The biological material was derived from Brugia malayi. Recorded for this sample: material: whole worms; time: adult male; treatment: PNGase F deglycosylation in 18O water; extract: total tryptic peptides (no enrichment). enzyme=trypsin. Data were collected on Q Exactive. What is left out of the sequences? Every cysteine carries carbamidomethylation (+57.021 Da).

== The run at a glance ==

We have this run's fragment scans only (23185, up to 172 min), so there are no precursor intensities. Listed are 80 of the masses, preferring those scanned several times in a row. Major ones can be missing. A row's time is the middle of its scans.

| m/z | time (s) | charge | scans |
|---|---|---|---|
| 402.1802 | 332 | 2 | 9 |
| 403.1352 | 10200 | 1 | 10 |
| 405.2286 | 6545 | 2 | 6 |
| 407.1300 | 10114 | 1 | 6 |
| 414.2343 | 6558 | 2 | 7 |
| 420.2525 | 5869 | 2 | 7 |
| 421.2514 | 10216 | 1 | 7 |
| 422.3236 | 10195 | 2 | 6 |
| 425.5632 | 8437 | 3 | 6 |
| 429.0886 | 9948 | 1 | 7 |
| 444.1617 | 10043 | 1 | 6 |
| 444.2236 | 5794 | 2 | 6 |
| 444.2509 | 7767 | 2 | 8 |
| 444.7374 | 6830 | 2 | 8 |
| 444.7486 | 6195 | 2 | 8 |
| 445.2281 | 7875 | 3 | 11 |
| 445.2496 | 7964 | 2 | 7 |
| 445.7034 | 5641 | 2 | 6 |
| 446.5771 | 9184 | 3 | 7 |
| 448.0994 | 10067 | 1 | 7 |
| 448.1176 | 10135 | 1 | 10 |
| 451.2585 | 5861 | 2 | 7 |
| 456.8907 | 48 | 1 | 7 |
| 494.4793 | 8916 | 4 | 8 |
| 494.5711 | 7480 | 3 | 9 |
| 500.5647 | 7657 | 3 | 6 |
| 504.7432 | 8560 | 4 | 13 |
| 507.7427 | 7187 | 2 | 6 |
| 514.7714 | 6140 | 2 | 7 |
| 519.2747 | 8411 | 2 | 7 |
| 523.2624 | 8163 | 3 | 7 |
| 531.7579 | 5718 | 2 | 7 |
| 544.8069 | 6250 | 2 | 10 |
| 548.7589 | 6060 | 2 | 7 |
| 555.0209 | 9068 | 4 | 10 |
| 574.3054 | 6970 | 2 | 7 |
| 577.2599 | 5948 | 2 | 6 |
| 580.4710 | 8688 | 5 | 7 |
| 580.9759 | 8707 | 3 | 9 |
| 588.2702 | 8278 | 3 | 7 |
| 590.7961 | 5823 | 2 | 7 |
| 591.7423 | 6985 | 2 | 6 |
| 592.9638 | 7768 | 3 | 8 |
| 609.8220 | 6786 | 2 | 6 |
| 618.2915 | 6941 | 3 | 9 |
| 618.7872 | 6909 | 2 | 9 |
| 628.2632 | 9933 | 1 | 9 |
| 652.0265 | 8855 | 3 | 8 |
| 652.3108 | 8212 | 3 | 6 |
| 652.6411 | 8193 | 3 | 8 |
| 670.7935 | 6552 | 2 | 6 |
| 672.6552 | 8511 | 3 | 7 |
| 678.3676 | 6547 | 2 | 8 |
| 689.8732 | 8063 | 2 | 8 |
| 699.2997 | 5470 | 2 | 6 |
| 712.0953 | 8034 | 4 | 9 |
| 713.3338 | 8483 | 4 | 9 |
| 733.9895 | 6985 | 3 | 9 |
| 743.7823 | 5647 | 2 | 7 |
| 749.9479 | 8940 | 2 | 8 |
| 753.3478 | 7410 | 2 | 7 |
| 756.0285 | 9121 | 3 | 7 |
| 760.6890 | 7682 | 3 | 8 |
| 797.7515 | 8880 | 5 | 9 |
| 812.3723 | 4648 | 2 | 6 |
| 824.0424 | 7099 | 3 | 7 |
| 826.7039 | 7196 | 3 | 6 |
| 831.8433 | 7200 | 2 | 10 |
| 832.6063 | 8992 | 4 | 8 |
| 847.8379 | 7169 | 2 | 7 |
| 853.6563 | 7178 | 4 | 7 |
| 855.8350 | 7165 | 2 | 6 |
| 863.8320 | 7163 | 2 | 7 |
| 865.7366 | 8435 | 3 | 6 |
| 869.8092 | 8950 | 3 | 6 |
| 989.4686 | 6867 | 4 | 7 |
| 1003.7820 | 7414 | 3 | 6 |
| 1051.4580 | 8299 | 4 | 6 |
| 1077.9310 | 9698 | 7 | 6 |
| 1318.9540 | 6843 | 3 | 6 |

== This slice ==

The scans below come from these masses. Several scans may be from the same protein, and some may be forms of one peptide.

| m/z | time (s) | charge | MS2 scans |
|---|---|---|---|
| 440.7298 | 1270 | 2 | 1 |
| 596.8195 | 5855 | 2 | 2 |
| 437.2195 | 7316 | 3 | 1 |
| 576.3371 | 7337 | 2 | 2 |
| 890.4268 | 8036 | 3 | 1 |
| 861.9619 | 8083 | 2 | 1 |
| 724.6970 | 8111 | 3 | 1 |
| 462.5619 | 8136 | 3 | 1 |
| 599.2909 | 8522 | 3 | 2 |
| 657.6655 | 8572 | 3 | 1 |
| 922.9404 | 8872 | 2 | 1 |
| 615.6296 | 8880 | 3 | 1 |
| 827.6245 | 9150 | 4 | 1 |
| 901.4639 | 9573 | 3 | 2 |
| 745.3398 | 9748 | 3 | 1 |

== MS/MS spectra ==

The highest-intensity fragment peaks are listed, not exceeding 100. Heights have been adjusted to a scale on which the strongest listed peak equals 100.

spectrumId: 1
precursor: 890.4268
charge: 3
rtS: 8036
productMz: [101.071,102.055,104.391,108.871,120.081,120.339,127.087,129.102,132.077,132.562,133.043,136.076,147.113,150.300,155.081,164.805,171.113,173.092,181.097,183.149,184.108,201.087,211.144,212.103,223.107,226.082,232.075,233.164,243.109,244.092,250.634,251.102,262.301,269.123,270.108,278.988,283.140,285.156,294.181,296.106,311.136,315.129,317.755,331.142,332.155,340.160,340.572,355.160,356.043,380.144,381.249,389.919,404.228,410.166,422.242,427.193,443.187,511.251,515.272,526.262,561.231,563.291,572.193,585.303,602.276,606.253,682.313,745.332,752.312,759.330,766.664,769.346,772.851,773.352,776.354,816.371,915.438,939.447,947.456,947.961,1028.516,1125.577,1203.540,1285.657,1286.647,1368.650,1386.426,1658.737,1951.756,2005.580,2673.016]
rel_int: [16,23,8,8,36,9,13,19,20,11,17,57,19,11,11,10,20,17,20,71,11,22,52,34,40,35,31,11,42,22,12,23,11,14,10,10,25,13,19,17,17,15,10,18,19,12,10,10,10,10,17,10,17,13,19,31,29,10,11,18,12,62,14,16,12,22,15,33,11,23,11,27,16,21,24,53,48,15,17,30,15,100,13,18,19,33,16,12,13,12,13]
Peptide call: AENQYGISGPNAVNEPIVACYQFK - very strong, 99%
Ion assignments:
101.071	imm(Q)
102.055	imm(E)
120.081	imm(F)
129.102	y1-H2O
133.043	imm(C(cam))
136.076	imm(Y)
147.113	y1
173.092	a2
201.087	b2
269.123	internal GPN
283.140	internal PNA
285.156	internal NAV
294.181	y2
315.129	b3
331.142	internal VAC
340.160	internal GPNA
381.249	internal PIVA
404.228	y3-H2O
422.242	y3
443.187	b4
563.291	y9²⁺
585.303	y4
606.253	b5
745.332	y5
759.330	b7-NH3
776.354	b7
816.371	y6
915.438	y7
947.456	y17²⁺
947.961	y17²⁺ isotope
1028.516	y8
1125.577	y9
1368.650	y11

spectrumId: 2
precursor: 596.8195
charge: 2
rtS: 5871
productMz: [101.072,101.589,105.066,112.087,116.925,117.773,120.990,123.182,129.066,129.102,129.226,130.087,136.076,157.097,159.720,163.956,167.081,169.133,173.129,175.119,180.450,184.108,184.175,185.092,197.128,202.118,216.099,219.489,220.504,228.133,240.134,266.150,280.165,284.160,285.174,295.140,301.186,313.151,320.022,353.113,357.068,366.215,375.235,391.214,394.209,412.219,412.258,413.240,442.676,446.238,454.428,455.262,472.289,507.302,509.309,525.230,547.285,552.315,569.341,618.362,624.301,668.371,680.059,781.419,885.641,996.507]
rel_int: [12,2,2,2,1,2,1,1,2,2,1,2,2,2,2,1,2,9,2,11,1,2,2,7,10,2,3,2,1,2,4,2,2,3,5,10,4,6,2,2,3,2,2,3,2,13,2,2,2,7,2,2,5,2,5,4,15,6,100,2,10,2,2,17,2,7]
Peptide call: VPSQPDPPTVR - very strong, 99%
Ion assignments:
101.072	imm(Q)
112.087	imm(R-NH3)
157.097	internal PS-CO
167.081	internal PS-H2O
169.133	a2
175.119	y1
185.092	internal PS
197.128	b2
216.099	internal SQ
266.150	b3-H2O
284.160	b3
285.174	y5²⁺
295.140	internal PSQ-H2O
313.151	internal PSQ
375.235	y3
391.214	y7²⁺
394.209	b4-H2O
412.219	b4
446.238	y8-H2O²⁺
455.262	y4-NH3
472.289	y4
525.230	internal PSQPD
547.285	y10²⁺
552.315	y5-NH3
569.341	y5
624.301	b6
781.419	y7
996.507	y9

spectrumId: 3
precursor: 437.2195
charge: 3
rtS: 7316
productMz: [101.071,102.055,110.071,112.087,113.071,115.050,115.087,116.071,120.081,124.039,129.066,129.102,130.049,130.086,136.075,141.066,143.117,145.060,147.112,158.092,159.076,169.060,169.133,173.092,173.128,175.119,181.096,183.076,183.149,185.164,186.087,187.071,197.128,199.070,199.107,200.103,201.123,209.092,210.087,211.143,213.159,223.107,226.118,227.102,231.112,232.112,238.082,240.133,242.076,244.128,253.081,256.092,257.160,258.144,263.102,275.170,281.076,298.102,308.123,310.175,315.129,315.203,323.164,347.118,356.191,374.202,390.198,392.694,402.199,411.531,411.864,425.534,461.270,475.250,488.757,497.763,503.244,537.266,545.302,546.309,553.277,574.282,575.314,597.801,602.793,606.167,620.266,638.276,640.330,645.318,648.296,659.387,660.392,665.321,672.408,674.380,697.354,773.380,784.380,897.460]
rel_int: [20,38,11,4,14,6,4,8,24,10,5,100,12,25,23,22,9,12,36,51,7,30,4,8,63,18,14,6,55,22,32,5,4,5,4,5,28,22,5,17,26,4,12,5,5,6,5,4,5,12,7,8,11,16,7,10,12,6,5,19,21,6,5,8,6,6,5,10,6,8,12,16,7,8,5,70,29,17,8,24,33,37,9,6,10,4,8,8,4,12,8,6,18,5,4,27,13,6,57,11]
Peptide call: NAEPISGSDKYK selected as M+1 - very strong, 99%
Ion assignments:
102.055	imm(E)
129.102	y1-H2O
130.086	y1-NH3
136.075	imm(Y)
147.112	y1
158.092	a2
169.060	b2-NH3
186.087	b2
240.133	internal ISG-H2O
258.144	internal ISG
298.102	b3-NH3
310.175	y2
315.129	b3
347.118	internal SGSD
392.694	y7²⁺
488.757	y9-H2O²⁺
497.763	y9²⁺
553.277	y10-H2O²⁺
597.801	y11²⁺
640.330	y5
697.354	y6
784.380	y7
897.460	y8

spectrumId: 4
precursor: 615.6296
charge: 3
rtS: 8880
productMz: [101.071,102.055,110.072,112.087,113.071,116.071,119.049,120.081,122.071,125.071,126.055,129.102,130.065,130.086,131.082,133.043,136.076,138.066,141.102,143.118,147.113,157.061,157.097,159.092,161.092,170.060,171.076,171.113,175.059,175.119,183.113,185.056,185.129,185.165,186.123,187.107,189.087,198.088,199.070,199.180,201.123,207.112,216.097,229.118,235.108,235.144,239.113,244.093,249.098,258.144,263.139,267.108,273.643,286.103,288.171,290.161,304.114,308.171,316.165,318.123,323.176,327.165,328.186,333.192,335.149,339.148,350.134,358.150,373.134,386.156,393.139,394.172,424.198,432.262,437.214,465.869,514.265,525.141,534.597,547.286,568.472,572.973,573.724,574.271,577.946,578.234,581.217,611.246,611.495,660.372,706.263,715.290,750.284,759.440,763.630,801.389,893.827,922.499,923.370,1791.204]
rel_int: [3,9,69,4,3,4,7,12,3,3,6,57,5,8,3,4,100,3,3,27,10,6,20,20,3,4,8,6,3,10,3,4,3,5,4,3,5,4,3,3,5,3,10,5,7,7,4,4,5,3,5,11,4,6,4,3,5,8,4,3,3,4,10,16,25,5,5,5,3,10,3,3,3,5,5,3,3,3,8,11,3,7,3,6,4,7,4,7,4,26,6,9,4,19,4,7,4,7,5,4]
Peptide call: GVTSDNYDAYVIDVWK - very strong, 99%
Ion assignments:
129.102	a2
130.086	y1-NH3
136.076	imm(Y)
147.113	y1
157.097	b2
159.092	imm(W)
258.144	b3
286.103	internal TSD-H2O
304.114	internal TSD
316.165	y2-NH3
327.165	b4-H2O
328.186	internal VID
333.192	y2
350.134	internal YDA
393.139	internal DNY
432.262	y3
514.265	internal IDVW
547.286	y4
660.372	y5
759.440	y6
922.499	y7
923.370	b9

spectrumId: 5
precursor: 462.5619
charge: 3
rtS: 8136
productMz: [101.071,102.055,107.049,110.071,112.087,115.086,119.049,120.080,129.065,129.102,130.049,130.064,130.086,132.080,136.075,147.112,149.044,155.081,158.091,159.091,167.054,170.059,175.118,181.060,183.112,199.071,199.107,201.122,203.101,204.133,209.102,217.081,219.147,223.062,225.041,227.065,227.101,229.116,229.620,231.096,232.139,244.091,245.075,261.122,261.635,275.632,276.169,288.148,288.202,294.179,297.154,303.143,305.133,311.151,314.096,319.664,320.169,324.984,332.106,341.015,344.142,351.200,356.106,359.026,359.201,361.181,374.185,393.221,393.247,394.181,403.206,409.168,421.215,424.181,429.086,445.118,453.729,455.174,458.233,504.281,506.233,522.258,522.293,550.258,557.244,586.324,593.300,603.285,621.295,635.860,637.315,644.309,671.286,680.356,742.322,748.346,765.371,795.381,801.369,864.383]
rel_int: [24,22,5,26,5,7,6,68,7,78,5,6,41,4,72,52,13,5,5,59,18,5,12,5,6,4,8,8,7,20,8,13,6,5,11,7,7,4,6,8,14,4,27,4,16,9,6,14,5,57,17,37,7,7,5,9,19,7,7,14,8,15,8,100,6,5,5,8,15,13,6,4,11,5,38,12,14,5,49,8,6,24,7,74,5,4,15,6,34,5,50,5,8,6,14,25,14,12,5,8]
Peptide call: YRTEAQDEVFK - very strong, 99%
Ion assignments:
101.071	imm(Q)
102.055	imm(E)
112.087	imm(R-NH3)
120.080	imm(F)
129.102	y1-H2O
130.086	y1-NH3
136.075	imm(Y)
147.112	y1
275.632	b4²⁺
276.169	y2-H2O
294.179	y2
303.143	b2-NH3
311.151	b5²⁺
320.169	b2
344.142	internal DEV
374.185	y6-H2O²⁺
393.221	a3
393.247	y3
403.206	b3-H2O
421.215	b3
424.181	b7-NH3²⁺
458.233	internal RTEA
504.281	y4-H2O
522.293	y4
550.258	b4
593.300	a5
603.285	b5-H2O
621.295	b5
637.315	y5
748.346	y6-NH3
765.371	y6
864.383	b7

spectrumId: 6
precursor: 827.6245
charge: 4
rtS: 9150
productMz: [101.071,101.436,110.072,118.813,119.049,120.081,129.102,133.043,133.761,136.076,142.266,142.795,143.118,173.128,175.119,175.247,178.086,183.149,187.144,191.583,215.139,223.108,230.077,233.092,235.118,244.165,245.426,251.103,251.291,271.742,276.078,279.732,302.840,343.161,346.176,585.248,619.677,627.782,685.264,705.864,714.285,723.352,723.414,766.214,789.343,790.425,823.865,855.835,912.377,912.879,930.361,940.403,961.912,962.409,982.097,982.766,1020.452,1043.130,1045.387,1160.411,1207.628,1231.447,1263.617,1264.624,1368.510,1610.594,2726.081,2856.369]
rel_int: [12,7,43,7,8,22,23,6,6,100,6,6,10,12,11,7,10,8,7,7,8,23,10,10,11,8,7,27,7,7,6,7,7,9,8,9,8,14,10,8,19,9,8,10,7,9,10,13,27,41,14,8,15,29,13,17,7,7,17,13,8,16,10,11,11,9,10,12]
Peptide call: YSIYDKGDTQTLVINDLHADDTDEYSCR - very strong, 99%
Ion assignments:
101.071	imm(Q)
110.072	imm(H)
133.043	imm(C(cam))
136.076	imm(Y)
175.119	y1
187.144	internal TL-CO
215.139	internal TL
223.108	a2
230.077	internal ND
233.092	b2-H2O
251.103	b2
343.161	internal IND
346.176	b3-H2O
585.248	y4
627.782	b11-H2O²⁺
714.285	y5
855.835	y14²⁺
912.377	y15²⁺
912.879	y15²⁺ isotope
930.361	y7
961.912	y16²⁺
962.409	y16²⁺ isotope
982.097	y25³⁺
1045.387	y8
1160.411	y9
1231.447	y10
1368.510	y11

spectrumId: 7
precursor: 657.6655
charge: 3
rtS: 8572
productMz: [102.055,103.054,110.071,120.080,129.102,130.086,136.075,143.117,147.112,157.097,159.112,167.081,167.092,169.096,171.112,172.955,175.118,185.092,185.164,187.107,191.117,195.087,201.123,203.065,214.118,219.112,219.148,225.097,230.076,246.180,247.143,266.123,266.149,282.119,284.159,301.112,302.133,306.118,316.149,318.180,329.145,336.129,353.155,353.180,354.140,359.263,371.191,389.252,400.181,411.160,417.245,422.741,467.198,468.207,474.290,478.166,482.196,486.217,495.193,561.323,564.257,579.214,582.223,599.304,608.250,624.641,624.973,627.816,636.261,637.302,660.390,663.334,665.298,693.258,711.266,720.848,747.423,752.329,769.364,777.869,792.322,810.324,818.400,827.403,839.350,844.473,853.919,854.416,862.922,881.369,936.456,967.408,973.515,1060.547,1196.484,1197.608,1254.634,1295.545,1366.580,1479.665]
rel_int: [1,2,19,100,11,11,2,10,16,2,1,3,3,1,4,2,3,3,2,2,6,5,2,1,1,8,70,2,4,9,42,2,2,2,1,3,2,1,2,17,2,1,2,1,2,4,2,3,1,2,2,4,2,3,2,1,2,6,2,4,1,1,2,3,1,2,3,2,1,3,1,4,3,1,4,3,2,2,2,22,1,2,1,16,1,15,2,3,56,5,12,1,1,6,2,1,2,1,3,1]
Peptide call: VFAVNDAGHSEPSVSDIVK - very strong, 99%
Ion assignments:
102.055	imm(E)
110.071	imm(H)
120.080	imm(F)
129.102	y1-H2O
130.086	y1-NH3
143.117	internal AV-CO
147.112	y1
157.097	internal PS-CO
159.112	internal SV-CO
167.081	internal PS-H2O
167.092	internal GH-CO
169.096	internal SV-H2O
171.112	internal AV
185.092	internal PS
187.107	internal SV
191.117	internal FA-CO
195.087	internal GH
203.065	internal SD
214.118	internal VN
219.112	internal FA
219.148	a2
225.097	internal HS
230.076	internal ND
246.180	y2
247.143	b2
266.123	internal AGH
266.149	internal PSV-H2O
282.119	internal GHS
284.159	internal PSV
301.112	internal NDA
302.133	internal VSD
316.149	internal SDI
318.180	b3
329.145	internal VND
336.129	internal HSE-H2O
353.155	internal AGHS
354.140	internal HSE
359.263	y3
371.191	internal PSVS
389.252	a4
400.181	internal AVND
411.160	internal GHSE
417.245	b4
422.741	y8²⁺
474.290	y4
486.217	internal PSVSD
561.323	y5
564.257	b11²⁺
599.304	y11²⁺
624.641	y18³⁺
624.973	y18³⁺ isotope
627.816	y12²⁺
660.390	y6
663.334	y13²⁺
720.848	y14²⁺
747.423	y7
769.364	y15-NH3²⁺
777.869	y15²⁺
818.400	y16-H2O²⁺
827.403	y16²⁺
844.473	y8
853.919	y17-H2O²⁺
854.416	y17-H2O²⁺ isotope
862.922	y17²⁺
936.456	y18²⁺
973.515	y9
1060.547	y10
1197.608	y11
1254.634	y12

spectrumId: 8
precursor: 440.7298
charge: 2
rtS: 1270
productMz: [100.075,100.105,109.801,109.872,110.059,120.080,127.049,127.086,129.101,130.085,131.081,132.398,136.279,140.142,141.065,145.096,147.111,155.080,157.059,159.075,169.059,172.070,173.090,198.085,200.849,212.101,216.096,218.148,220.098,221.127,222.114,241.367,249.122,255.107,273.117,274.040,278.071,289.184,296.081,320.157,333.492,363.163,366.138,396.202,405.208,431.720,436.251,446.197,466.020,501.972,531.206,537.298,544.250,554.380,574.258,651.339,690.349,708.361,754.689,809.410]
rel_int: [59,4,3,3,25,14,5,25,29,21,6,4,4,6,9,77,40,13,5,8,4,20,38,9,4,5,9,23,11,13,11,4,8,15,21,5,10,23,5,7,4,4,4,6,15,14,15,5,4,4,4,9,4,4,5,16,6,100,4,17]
Peptide call: ATGNTFAAK - very strong, 99%
Ion assignments:
120.080	imm(F)
129.101	y1-H2O
130.085	y1-NH3
131.081	internal TG-CO
141.065	internal TG-H2O
145.096	a2
147.111	y1
155.080	b2-H2O
159.075	internal TG
172.070	internal GN
173.090	b2
198.085	internal NT-H2O
212.101	b3-H2O
216.096	internal NT
218.148	y2
221.127	internal TF-CO
249.122	internal TF
255.107	internal TGN-H2O
273.117	internal TGN
289.184	y3
320.157	internal TFA
363.163	internal NTF
396.202	y8-H2O²⁺
405.208	y8²⁺
431.720	prec-H2O²⁺
436.251	y4
537.298	y5
574.258	b6-H2O
651.339	y6
690.349	y7-H2O
708.361	y7
809.410	y8

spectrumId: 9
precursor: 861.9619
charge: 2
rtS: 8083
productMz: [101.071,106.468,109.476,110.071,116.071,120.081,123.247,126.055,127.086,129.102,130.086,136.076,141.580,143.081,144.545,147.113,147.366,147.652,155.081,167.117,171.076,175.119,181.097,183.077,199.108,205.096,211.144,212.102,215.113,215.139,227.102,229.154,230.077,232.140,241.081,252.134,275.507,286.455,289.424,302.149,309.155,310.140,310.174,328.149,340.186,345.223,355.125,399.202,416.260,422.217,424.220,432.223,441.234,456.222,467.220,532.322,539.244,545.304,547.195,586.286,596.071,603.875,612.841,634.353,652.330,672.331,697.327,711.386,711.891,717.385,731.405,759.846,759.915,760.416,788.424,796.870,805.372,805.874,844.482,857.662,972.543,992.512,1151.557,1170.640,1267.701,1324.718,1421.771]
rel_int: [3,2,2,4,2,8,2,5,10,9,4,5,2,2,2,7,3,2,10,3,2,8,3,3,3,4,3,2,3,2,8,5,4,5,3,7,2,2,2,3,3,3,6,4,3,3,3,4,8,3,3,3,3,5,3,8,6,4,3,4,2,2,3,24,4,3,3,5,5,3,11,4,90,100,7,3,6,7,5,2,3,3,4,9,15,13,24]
Peptide call: FGPPGPPTQISVEAIGR - very strong, 99%
Ion assignments:
101.071	imm(Q)
120.081	imm(F)
127.086	internal GP-CO
155.081	internal GP
175.119	y1
181.097	internal PT-H2O
199.108	internal PT
205.096	b2
215.113	y2-NH3
232.140	y2
252.134	internal GPP
302.149	b3
309.155	internal GPPG
345.223	y3
399.202	b4
416.260	y4
424.220	internal PPTQ
456.222	b5
545.304	y5
634.353	y12²⁺
711.386	y14²⁺
711.891	y14²⁺ isotope
731.405	y7
759.915	y15²⁺
760.416	y15²⁺ isotope
788.424	y16²⁺
844.482	y8
972.543	y9
992.512	b10
1170.640	y11
1267.701	y12
1324.718	y13
1421.771	y14

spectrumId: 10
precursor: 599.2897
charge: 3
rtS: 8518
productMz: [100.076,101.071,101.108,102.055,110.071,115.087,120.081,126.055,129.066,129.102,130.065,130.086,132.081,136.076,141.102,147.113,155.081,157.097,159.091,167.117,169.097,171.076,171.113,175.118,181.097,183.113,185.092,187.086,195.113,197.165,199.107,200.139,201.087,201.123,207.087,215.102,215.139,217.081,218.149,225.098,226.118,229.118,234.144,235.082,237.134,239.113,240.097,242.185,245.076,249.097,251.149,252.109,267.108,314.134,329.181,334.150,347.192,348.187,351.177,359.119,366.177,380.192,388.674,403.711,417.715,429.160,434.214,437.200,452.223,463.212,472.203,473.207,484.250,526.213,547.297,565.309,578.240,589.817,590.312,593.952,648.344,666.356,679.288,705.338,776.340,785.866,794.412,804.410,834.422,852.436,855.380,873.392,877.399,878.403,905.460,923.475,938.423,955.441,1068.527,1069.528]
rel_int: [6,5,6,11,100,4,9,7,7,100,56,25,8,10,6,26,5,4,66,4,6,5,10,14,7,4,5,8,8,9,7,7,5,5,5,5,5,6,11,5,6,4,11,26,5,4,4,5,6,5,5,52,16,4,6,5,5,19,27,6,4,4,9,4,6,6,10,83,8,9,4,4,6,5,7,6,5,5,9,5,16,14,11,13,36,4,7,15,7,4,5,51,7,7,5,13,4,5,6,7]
Peptide call: NHVTLTWAPPTDDGGSK - very strong, 99%
Ion assignments:
101.108	imm(K)
110.071	imm(H)
129.102	y1-H2O
130.086	y1-NH3
141.102	internal AP-CO
147.113	y1
159.091	imm(W)
167.117	internal PP-CO
169.097	internal AP
171.113	internal PT-CO
181.097	internal PT-H2O
183.113	internal VT-H2O
195.113	internal PP
199.107	internal PT
201.123	internal VT
215.139	internal TL
217.081	internal TD
234.144	y2
235.082	b2-NH3
237.134	internal HV
252.109	b2
314.134	internal PTD
334.150	b3-NH3
348.187	y4
351.177	b3
388.674	y8²⁺
417.715	b7-H2O²⁺
429.160	internal PTDD
434.214	b4-H2O
437.200	y9²⁺
452.223	b4
463.212	y5
526.213	internal PPTDD
547.297	b5-H2O
565.309	b5
578.240	y6
648.344	b6-H2O
666.356	b6
679.288	y7
776.340	y8
834.422	b7-H2O
852.436	b7
855.380	y9-H2O
873.392	y9
905.460	b8-H2O
923.475	b8
Looks chimeric with: IDKEYNNIVDELNSK [z=3] - b2 229.118, y5 590.312, y6 705.338, y7 804.410, b7 877.399

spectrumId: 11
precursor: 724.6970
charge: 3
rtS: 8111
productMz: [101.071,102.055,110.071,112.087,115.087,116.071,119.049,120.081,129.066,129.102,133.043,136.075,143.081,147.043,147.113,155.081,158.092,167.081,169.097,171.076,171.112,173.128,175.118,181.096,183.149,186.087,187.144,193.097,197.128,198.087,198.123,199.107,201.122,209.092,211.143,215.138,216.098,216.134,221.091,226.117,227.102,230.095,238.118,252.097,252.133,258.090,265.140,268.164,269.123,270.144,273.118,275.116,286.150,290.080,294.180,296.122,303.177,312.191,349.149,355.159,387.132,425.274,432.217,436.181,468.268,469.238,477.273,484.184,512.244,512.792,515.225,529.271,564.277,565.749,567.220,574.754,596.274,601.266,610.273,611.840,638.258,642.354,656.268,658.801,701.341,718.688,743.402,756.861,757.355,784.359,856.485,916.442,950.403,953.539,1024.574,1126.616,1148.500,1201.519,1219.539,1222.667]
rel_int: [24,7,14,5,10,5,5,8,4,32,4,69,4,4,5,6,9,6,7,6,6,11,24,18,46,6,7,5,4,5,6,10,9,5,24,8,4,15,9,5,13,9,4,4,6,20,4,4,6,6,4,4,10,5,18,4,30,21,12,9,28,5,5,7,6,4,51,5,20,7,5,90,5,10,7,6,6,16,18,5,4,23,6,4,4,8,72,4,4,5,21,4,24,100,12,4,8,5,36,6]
Peptide call: YGQSKPCEPTAPITIPEQR - very strong, 99%
Ion assignments:
101.071	imm(Q)
102.055	imm(E)
112.087	imm(R-NH3)
133.043	imm(C(cam))
136.075	imm(Y)
158.092	y1-NH3
169.097	internal AP
171.112	internal PT-CO
175.118	y1
181.096	internal PT-H2O
183.149	internal PI-CO
186.087	internal GQ
187.144	internal IT-CO
193.097	a2
197.128	internal IT-H2O
198.087	internal QS-H2O
198.123	internal SK-H2O
199.107	internal PT
209.092	internal EP-H2O
211.143	internal PI
215.138	internal IT
216.098	internal QS
216.134	internal SK
221.091	b2
227.102	internal EP
230.095	internal PC-CO
252.133	internal PTA-H2O
258.090	internal PC
265.140	y4²⁺
270.144	internal PTA
273.118	internal GQS
286.150	y2-NH3
290.080	internal CE
294.180	internal PIT-H2O
303.177	y2
312.191	internal PIT
349.149	b3
355.159	internal PEQ
387.132	internal PCE
425.274	internal PITI
432.217	y3
436.181	b4
468.268	y8-H2O²⁺
477.273	y8²⁺
484.184	internal PCEP
512.244	y4-NH3
512.792	y9²⁺
515.225	b9-H2O²⁺
529.271	y4
564.277	b5
565.749	b10-H2O²⁺
574.754	b10²⁺
601.266	b11-H2O²⁺
610.273	b11²⁺
611.840	y11²⁺
642.354	y5
656.268	internal PCEPTA
658.801	b12²⁺
718.688	prec-H2O³⁺
743.402	y6
756.861	b14-H2O²⁺
757.355	b14-NH3²⁺
856.485	y7
950.403	b8
953.539	y8
1024.574	y9
1148.500	b10
1201.519	b11-H2O
1219.539	b11
1222.667	y11

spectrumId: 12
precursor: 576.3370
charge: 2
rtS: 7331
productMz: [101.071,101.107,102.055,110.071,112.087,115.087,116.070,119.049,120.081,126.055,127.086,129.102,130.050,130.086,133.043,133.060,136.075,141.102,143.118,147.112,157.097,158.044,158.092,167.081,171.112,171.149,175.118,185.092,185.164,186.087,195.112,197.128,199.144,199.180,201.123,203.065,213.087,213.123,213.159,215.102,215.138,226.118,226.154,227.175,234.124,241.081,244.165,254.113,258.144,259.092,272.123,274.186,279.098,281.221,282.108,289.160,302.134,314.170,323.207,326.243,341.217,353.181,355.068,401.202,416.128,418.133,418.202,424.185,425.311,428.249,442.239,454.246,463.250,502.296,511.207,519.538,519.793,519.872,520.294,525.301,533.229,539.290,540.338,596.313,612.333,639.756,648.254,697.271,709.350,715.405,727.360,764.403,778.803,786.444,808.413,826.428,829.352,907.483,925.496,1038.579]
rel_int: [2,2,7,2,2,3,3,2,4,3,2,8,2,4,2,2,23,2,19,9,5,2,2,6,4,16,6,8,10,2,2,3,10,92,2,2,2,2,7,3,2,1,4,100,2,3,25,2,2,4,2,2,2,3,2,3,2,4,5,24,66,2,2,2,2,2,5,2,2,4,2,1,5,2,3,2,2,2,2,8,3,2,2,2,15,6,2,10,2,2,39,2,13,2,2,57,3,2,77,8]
Peptide call: LLVVDSPSPPK - very strong, 99%
Ion assignments:
101.107	imm(K)
129.102	y1-H2O
130.086	y1-NH3
147.112	y1
157.097	internal SP-CO
167.081	internal SP-H2O
171.149	internal VV-CO
185.092	internal SP
185.164	internal LV-CO
195.112	internal PP
199.144	internal VV
199.180	a2
203.065	internal DS
213.159	internal LV
215.102	internal VD
226.154	y2-H2O
227.175	b2
244.165	y2
254.113	internal SPS-H2O
272.123	internal SPS
302.134	internal VDS
314.170	internal VVD
323.207	y3-H2O
326.243	b3
341.217	y3
401.202	internal VVDS
425.311	b4
428.249	y4
454.246	y9-H2O²⁺
463.250	y9²⁺
519.793	y10²⁺
520.294	y10²⁺ isotope
525.301	y5
540.338	b5
612.333	y6
709.350	y7-H2O
727.360	y7
808.413	y8-H2O
826.428	y8
907.483	y9-H2O
925.496	y9
1038.579	y10

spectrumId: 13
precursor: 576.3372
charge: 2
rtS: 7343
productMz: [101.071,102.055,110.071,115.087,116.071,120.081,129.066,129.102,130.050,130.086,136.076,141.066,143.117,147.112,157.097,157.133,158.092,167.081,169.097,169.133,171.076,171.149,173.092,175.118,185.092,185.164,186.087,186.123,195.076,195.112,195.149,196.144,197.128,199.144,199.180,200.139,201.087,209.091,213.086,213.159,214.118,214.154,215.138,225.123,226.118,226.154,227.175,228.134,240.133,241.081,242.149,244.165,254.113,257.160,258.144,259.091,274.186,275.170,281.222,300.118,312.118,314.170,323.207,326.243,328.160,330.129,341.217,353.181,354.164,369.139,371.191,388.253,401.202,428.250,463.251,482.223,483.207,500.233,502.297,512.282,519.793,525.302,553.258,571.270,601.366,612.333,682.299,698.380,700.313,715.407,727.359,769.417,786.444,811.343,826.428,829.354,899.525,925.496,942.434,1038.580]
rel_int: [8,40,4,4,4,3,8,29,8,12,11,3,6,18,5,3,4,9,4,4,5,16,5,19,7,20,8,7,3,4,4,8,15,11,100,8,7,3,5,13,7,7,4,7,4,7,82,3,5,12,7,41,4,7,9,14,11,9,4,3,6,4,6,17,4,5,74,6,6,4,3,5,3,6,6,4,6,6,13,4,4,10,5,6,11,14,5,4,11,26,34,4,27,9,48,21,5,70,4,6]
The same precursor as scan 12 and at about the same time. Recurring here: that scan's y5, y6, y7, y8, y9, y9²⁺, y10 and y10²⁺.
Peptide call: LLVVDSPSPPK - very strong, 99%
Ion assignments:
129.102	y1-H2O
130.086	y1-NH3
147.112	y1
157.097	internal SP-CO
167.081	internal SP-H2O
171.149	internal VV-CO
185.092	internal SP
185.164	internal LV-CO
195.112	internal PP
199.144	internal VV
199.180	a2
213.159	internal LV
226.154	y2-H2O
227.175	b2
244.165	y2
300.118	internal DSP
314.170	internal VVD
323.207	y3-H2O
326.243	b3
341.217	y3
401.202	internal VVDS
428.250	y4
463.251	y9²⁺
519.793	y10²⁺
525.302	y5
612.333	y6
727.359	y7
826.428	y8
925.496	y9
1038.580	y10

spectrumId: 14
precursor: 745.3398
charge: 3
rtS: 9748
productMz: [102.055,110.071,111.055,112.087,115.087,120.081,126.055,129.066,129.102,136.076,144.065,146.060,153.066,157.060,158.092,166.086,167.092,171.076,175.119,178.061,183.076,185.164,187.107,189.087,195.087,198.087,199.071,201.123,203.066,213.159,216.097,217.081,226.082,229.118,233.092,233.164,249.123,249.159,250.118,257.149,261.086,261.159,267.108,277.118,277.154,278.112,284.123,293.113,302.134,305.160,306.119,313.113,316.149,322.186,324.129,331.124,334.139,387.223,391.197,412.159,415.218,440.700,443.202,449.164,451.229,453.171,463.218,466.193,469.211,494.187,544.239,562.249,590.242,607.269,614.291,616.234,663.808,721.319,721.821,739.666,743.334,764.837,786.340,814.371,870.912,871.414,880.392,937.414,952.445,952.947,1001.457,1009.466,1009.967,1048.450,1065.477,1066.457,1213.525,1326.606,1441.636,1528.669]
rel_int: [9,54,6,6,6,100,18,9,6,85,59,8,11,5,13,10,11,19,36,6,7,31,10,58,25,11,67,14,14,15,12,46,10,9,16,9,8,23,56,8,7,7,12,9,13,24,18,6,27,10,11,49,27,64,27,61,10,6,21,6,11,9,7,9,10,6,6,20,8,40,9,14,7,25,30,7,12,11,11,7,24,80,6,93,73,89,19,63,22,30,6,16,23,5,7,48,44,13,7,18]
Peptide call: DTNYLVSDLFEGHEYEFR - very strong, 99%
Ion assignments:
102.055	imm(E)
110.071	imm(H)
112.087	imm(R-NH3)
120.081	imm(F)
136.076	imm(Y)
158.092	y1-NH3
167.092	internal GH-CO
175.119	y1
185.164	internal LV-CO
187.107	internal VS
189.087	a2
195.087	internal GH
198.087	internal TN-H2O
199.071	b2-H2O
201.123	internal DL-CO
203.066	internal SD
213.159	internal LV
216.097	internal TN
217.081	b2
229.118	internal DL
233.164	internal LF-CO
249.123	internal FE-CO
249.159	internal YL-CO
250.118	internal NY-CO
261.159	internal LF
267.108	internal HE
277.118	internal FE
277.154	internal YL
278.112	internal NY
284.123	internal VSD-H2O
293.113	internal EY
302.134	internal VSD
305.160	y2-NH3
306.119	internal EGH-H2O
313.113	b3-H2O
316.149	internal SDL
322.186	y2
324.129	internal EGH
331.124	b3
334.139	internal FEG
391.197	internal NYL
415.218	internal LVSD
440.700	y6²⁺
451.229	y3
453.171	internal EGHE
463.218	internal SDLF
466.193	a4
469.211	y7²⁺
494.187	b4
590.242	b5-NH3
607.269	b5
614.291	y4
663.808	y10²⁺
721.319	y11²⁺
721.821	y11²⁺ isotope
739.666	prec-NH3³⁺
743.334	y5
764.837	y12²⁺
814.371	y13²⁺
870.912	y14²⁺
871.414	y14²⁺ isotope
880.392	y6
937.414	y7
952.445	y15²⁺
952.947	y15²⁺ isotope
1009.466	y16²⁺
1009.967	y16²⁺ isotope
1048.450	y8-H2O
1066.457	y8
1213.525	y9
1326.606	y10
1441.636	y11
1528.669	y12

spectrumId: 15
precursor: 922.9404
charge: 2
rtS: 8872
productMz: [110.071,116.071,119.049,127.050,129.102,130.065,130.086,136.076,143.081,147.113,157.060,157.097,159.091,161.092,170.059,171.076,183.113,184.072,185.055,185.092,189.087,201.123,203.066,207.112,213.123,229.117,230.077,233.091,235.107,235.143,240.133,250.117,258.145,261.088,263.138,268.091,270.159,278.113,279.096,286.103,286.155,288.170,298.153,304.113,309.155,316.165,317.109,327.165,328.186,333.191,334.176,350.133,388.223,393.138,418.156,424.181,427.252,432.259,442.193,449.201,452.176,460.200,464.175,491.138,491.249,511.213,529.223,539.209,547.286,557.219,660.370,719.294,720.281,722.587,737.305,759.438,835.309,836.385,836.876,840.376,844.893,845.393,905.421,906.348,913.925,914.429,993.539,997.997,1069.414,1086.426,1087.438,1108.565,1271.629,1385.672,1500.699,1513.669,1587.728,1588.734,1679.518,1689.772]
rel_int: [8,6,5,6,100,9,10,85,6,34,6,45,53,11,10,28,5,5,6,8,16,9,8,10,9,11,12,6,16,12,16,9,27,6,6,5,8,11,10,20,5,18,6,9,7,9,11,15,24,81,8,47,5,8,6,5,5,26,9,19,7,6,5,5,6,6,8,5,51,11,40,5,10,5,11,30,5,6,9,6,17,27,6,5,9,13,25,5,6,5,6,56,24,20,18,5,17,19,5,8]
Same neutral mass as scan 4, in a different charge state and at about the same time. Shared peaks include that scan's b2, b3, y1, y2, y3, y4, y5 and y6.
Peptide call: GVTSDNYDAYVIDVWK - very strong, 99%
Ion assignments:
129.102	a2
130.086	y1-NH3
136.076	imm(Y)
147.113	y1
157.097	b2
159.091	imm(W)
161.092	internal TS-CO
171.076	internal TS-H2O
183.113	internal VT-H2O
185.055	internal SD-H2O
189.087	internal TS
201.123	internal VT
203.066	internal SD
207.112	internal AY-CO
229.117	internal ID
230.077	internal DN
235.107	internal AY
235.143	internal YV-CO
240.133	b3-H2O
250.117	internal NY-CO
258.145	b3
263.138	internal YV
278.113	internal NY
279.096	internal YD
286.103	internal TSD-H2O
286.155	internal VW
304.113	internal TSD
316.165	y2-NH3
317.109	internal SDN
327.165	b4-H2O
328.186	internal VID
333.191	y2
334.176	internal AYV
350.133	internal YDA
393.138	internal DNY
418.156	internal TSDN
427.252	internal VIDV
432.259	y3
442.193	b5-H2O
449.201	internal DAYV
460.200	b5
464.175	internal NYDA
491.249	internal YVID
547.286	y4
557.219	b6-NH3
660.370	y5
719.294	b7-H2O
720.281	b7-NH3
737.305	b7
759.438	y6
835.309	b8-NH3
836.385	y14-NH3²⁺
844.893	y14²⁺
845.393	y14²⁺ isotope
906.348	b9-NH3
913.925	prec-H2O²⁺
914.429	prec-NH3²⁺
993.539	y8
1069.414	b10-NH3
1086.426	b10
1087.438	b10 isotope
1108.565	y9
1271.629	y10
1385.672	y11
1500.699	y12
1587.728	y13
1588.734	y13 isotope

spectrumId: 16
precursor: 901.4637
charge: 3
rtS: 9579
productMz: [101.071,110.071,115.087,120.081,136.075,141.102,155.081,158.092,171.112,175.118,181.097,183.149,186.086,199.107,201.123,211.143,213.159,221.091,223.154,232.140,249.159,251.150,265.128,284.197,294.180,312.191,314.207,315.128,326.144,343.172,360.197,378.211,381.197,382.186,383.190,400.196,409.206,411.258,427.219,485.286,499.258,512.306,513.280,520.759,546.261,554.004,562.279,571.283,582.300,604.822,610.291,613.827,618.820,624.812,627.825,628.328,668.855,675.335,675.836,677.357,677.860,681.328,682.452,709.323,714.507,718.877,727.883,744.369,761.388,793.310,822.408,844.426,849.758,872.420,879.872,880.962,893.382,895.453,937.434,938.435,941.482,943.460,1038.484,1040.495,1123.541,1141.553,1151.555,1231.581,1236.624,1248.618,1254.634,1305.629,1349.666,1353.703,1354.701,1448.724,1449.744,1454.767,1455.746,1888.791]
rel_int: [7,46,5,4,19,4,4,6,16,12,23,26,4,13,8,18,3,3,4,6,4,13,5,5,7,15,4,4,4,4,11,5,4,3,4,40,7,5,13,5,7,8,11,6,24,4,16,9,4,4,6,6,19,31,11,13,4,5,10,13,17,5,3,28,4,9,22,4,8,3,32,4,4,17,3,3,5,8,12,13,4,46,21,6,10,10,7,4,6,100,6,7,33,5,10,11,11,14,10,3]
Peptide call: YVHLSSGQAPTIVTPLTDLYGEQGR - very strong, 99%
Ion assignments:
101.071	imm(Q)
110.071	imm(H)
136.075	imm(Y)
158.092	y1-NH3
171.112	internal PT-CO
175.118	y1
181.097	internal PT-H2O
183.149	internal PL-CO
186.086	internal GQ
199.107	internal PT
201.123	internal LS
211.143	internal PL
213.159	internal IV
221.091	internal YG
223.154	internal HL-CO
232.140	y2
251.150	internal HL
294.180	internal PTI-H2O
312.191	internal PTI
314.207	internal TIV
315.128	internal GEQ
343.172	y3-NH3
360.197	y3
382.186	b3-H2O
400.196	b3
411.258	internal PTIV
427.219	internal PLTD
485.286	a4
512.306	internal PTIVT
513.280	b4
520.759	b10²⁺
546.261	y5
562.279	b11-H2O²⁺
571.283	b11²⁺
582.300	b5-H2O
618.820	b12-H2O²⁺
624.812	y11²⁺
627.825	b12²⁺
628.328	b12²⁺ isotope
675.335	y12²⁺
677.357	b13²⁺
677.860	b13²⁺ isotope
709.323	y6
718.877	b14-H2O²⁺
727.883	b14²⁺
744.369	b7
822.408	y7
844.426	a8
872.420	b8
895.453	prec-H2O³⁺
937.434	y8
938.435	y8 isotope
943.460	b9
1038.484	y9
1123.541	b11-H2O
1141.553	b11
1151.555	y10
1231.581	y11-NH3
1236.624	b12-H2O
1248.618	y11
1254.634	b12
1349.666	y12
1353.703	b13
1448.724	y13
1454.767	b14

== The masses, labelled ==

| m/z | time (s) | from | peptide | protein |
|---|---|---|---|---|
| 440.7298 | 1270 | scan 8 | ATGNTFAAK | bma-unc-22 |
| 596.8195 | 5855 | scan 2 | VPSQPDPPTVR | bma-unc-22 |
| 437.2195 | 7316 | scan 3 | NAEPISGSDKYK selected as M+1 | bma-unc-22 |
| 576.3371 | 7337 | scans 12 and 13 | LLVVDSPSPPK | bma-unc-22 |
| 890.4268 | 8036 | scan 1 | AENQYGISGPNAVNEPIVACYQFK | bma-unc-22 |
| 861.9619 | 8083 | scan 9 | FGPPGPPTQISVEAIGR | bma-unc-22 |
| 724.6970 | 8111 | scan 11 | YGQSKPCEPTAPITIPEQR | bma-unc-22 |
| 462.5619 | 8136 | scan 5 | YRTEAQDEVFK | bma-unc-22 |
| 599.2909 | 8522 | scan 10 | NHVTLTWAPPTDDGGSK | bma-unc-22 |
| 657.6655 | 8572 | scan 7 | VFAVNDAGHSEPSVSDIVK | bma-unc-22 |
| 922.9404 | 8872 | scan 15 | GVTSDNYDAYVIDVWK | bma-unc-22 |
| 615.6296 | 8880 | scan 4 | GVTSDNYDAYVIDVWK | bma-unc-22 |
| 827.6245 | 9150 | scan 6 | YSIYDKGDTQTLVINDLHADDTDEYSCR | bma-unc-22 |
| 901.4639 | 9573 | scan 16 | YVHLSSGQAPTIVTPLTDLYGEQGR | bma-unc-22 |
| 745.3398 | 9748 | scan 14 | DTNYLVSDLFEGHEYEFR | bma-unc-22 |

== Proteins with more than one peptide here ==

- Scans 1, 2, 3, 4, 5, 6, 7, 8, 9, 10, 11, 12, 13, 14, 15 and 16: 14 peptides of non-specific serine/threonine protein kinase (bma-unc-22, A0A0K0JSP5). These scans cover residues 4828-4838, 4912-4946, 5034-5067, 5185-5195, 5382-5399, 5501-5544, 5575-5602, 5661-5672, 5796-5814, 5833-5848 and 5887-5895 of its 6796 residues.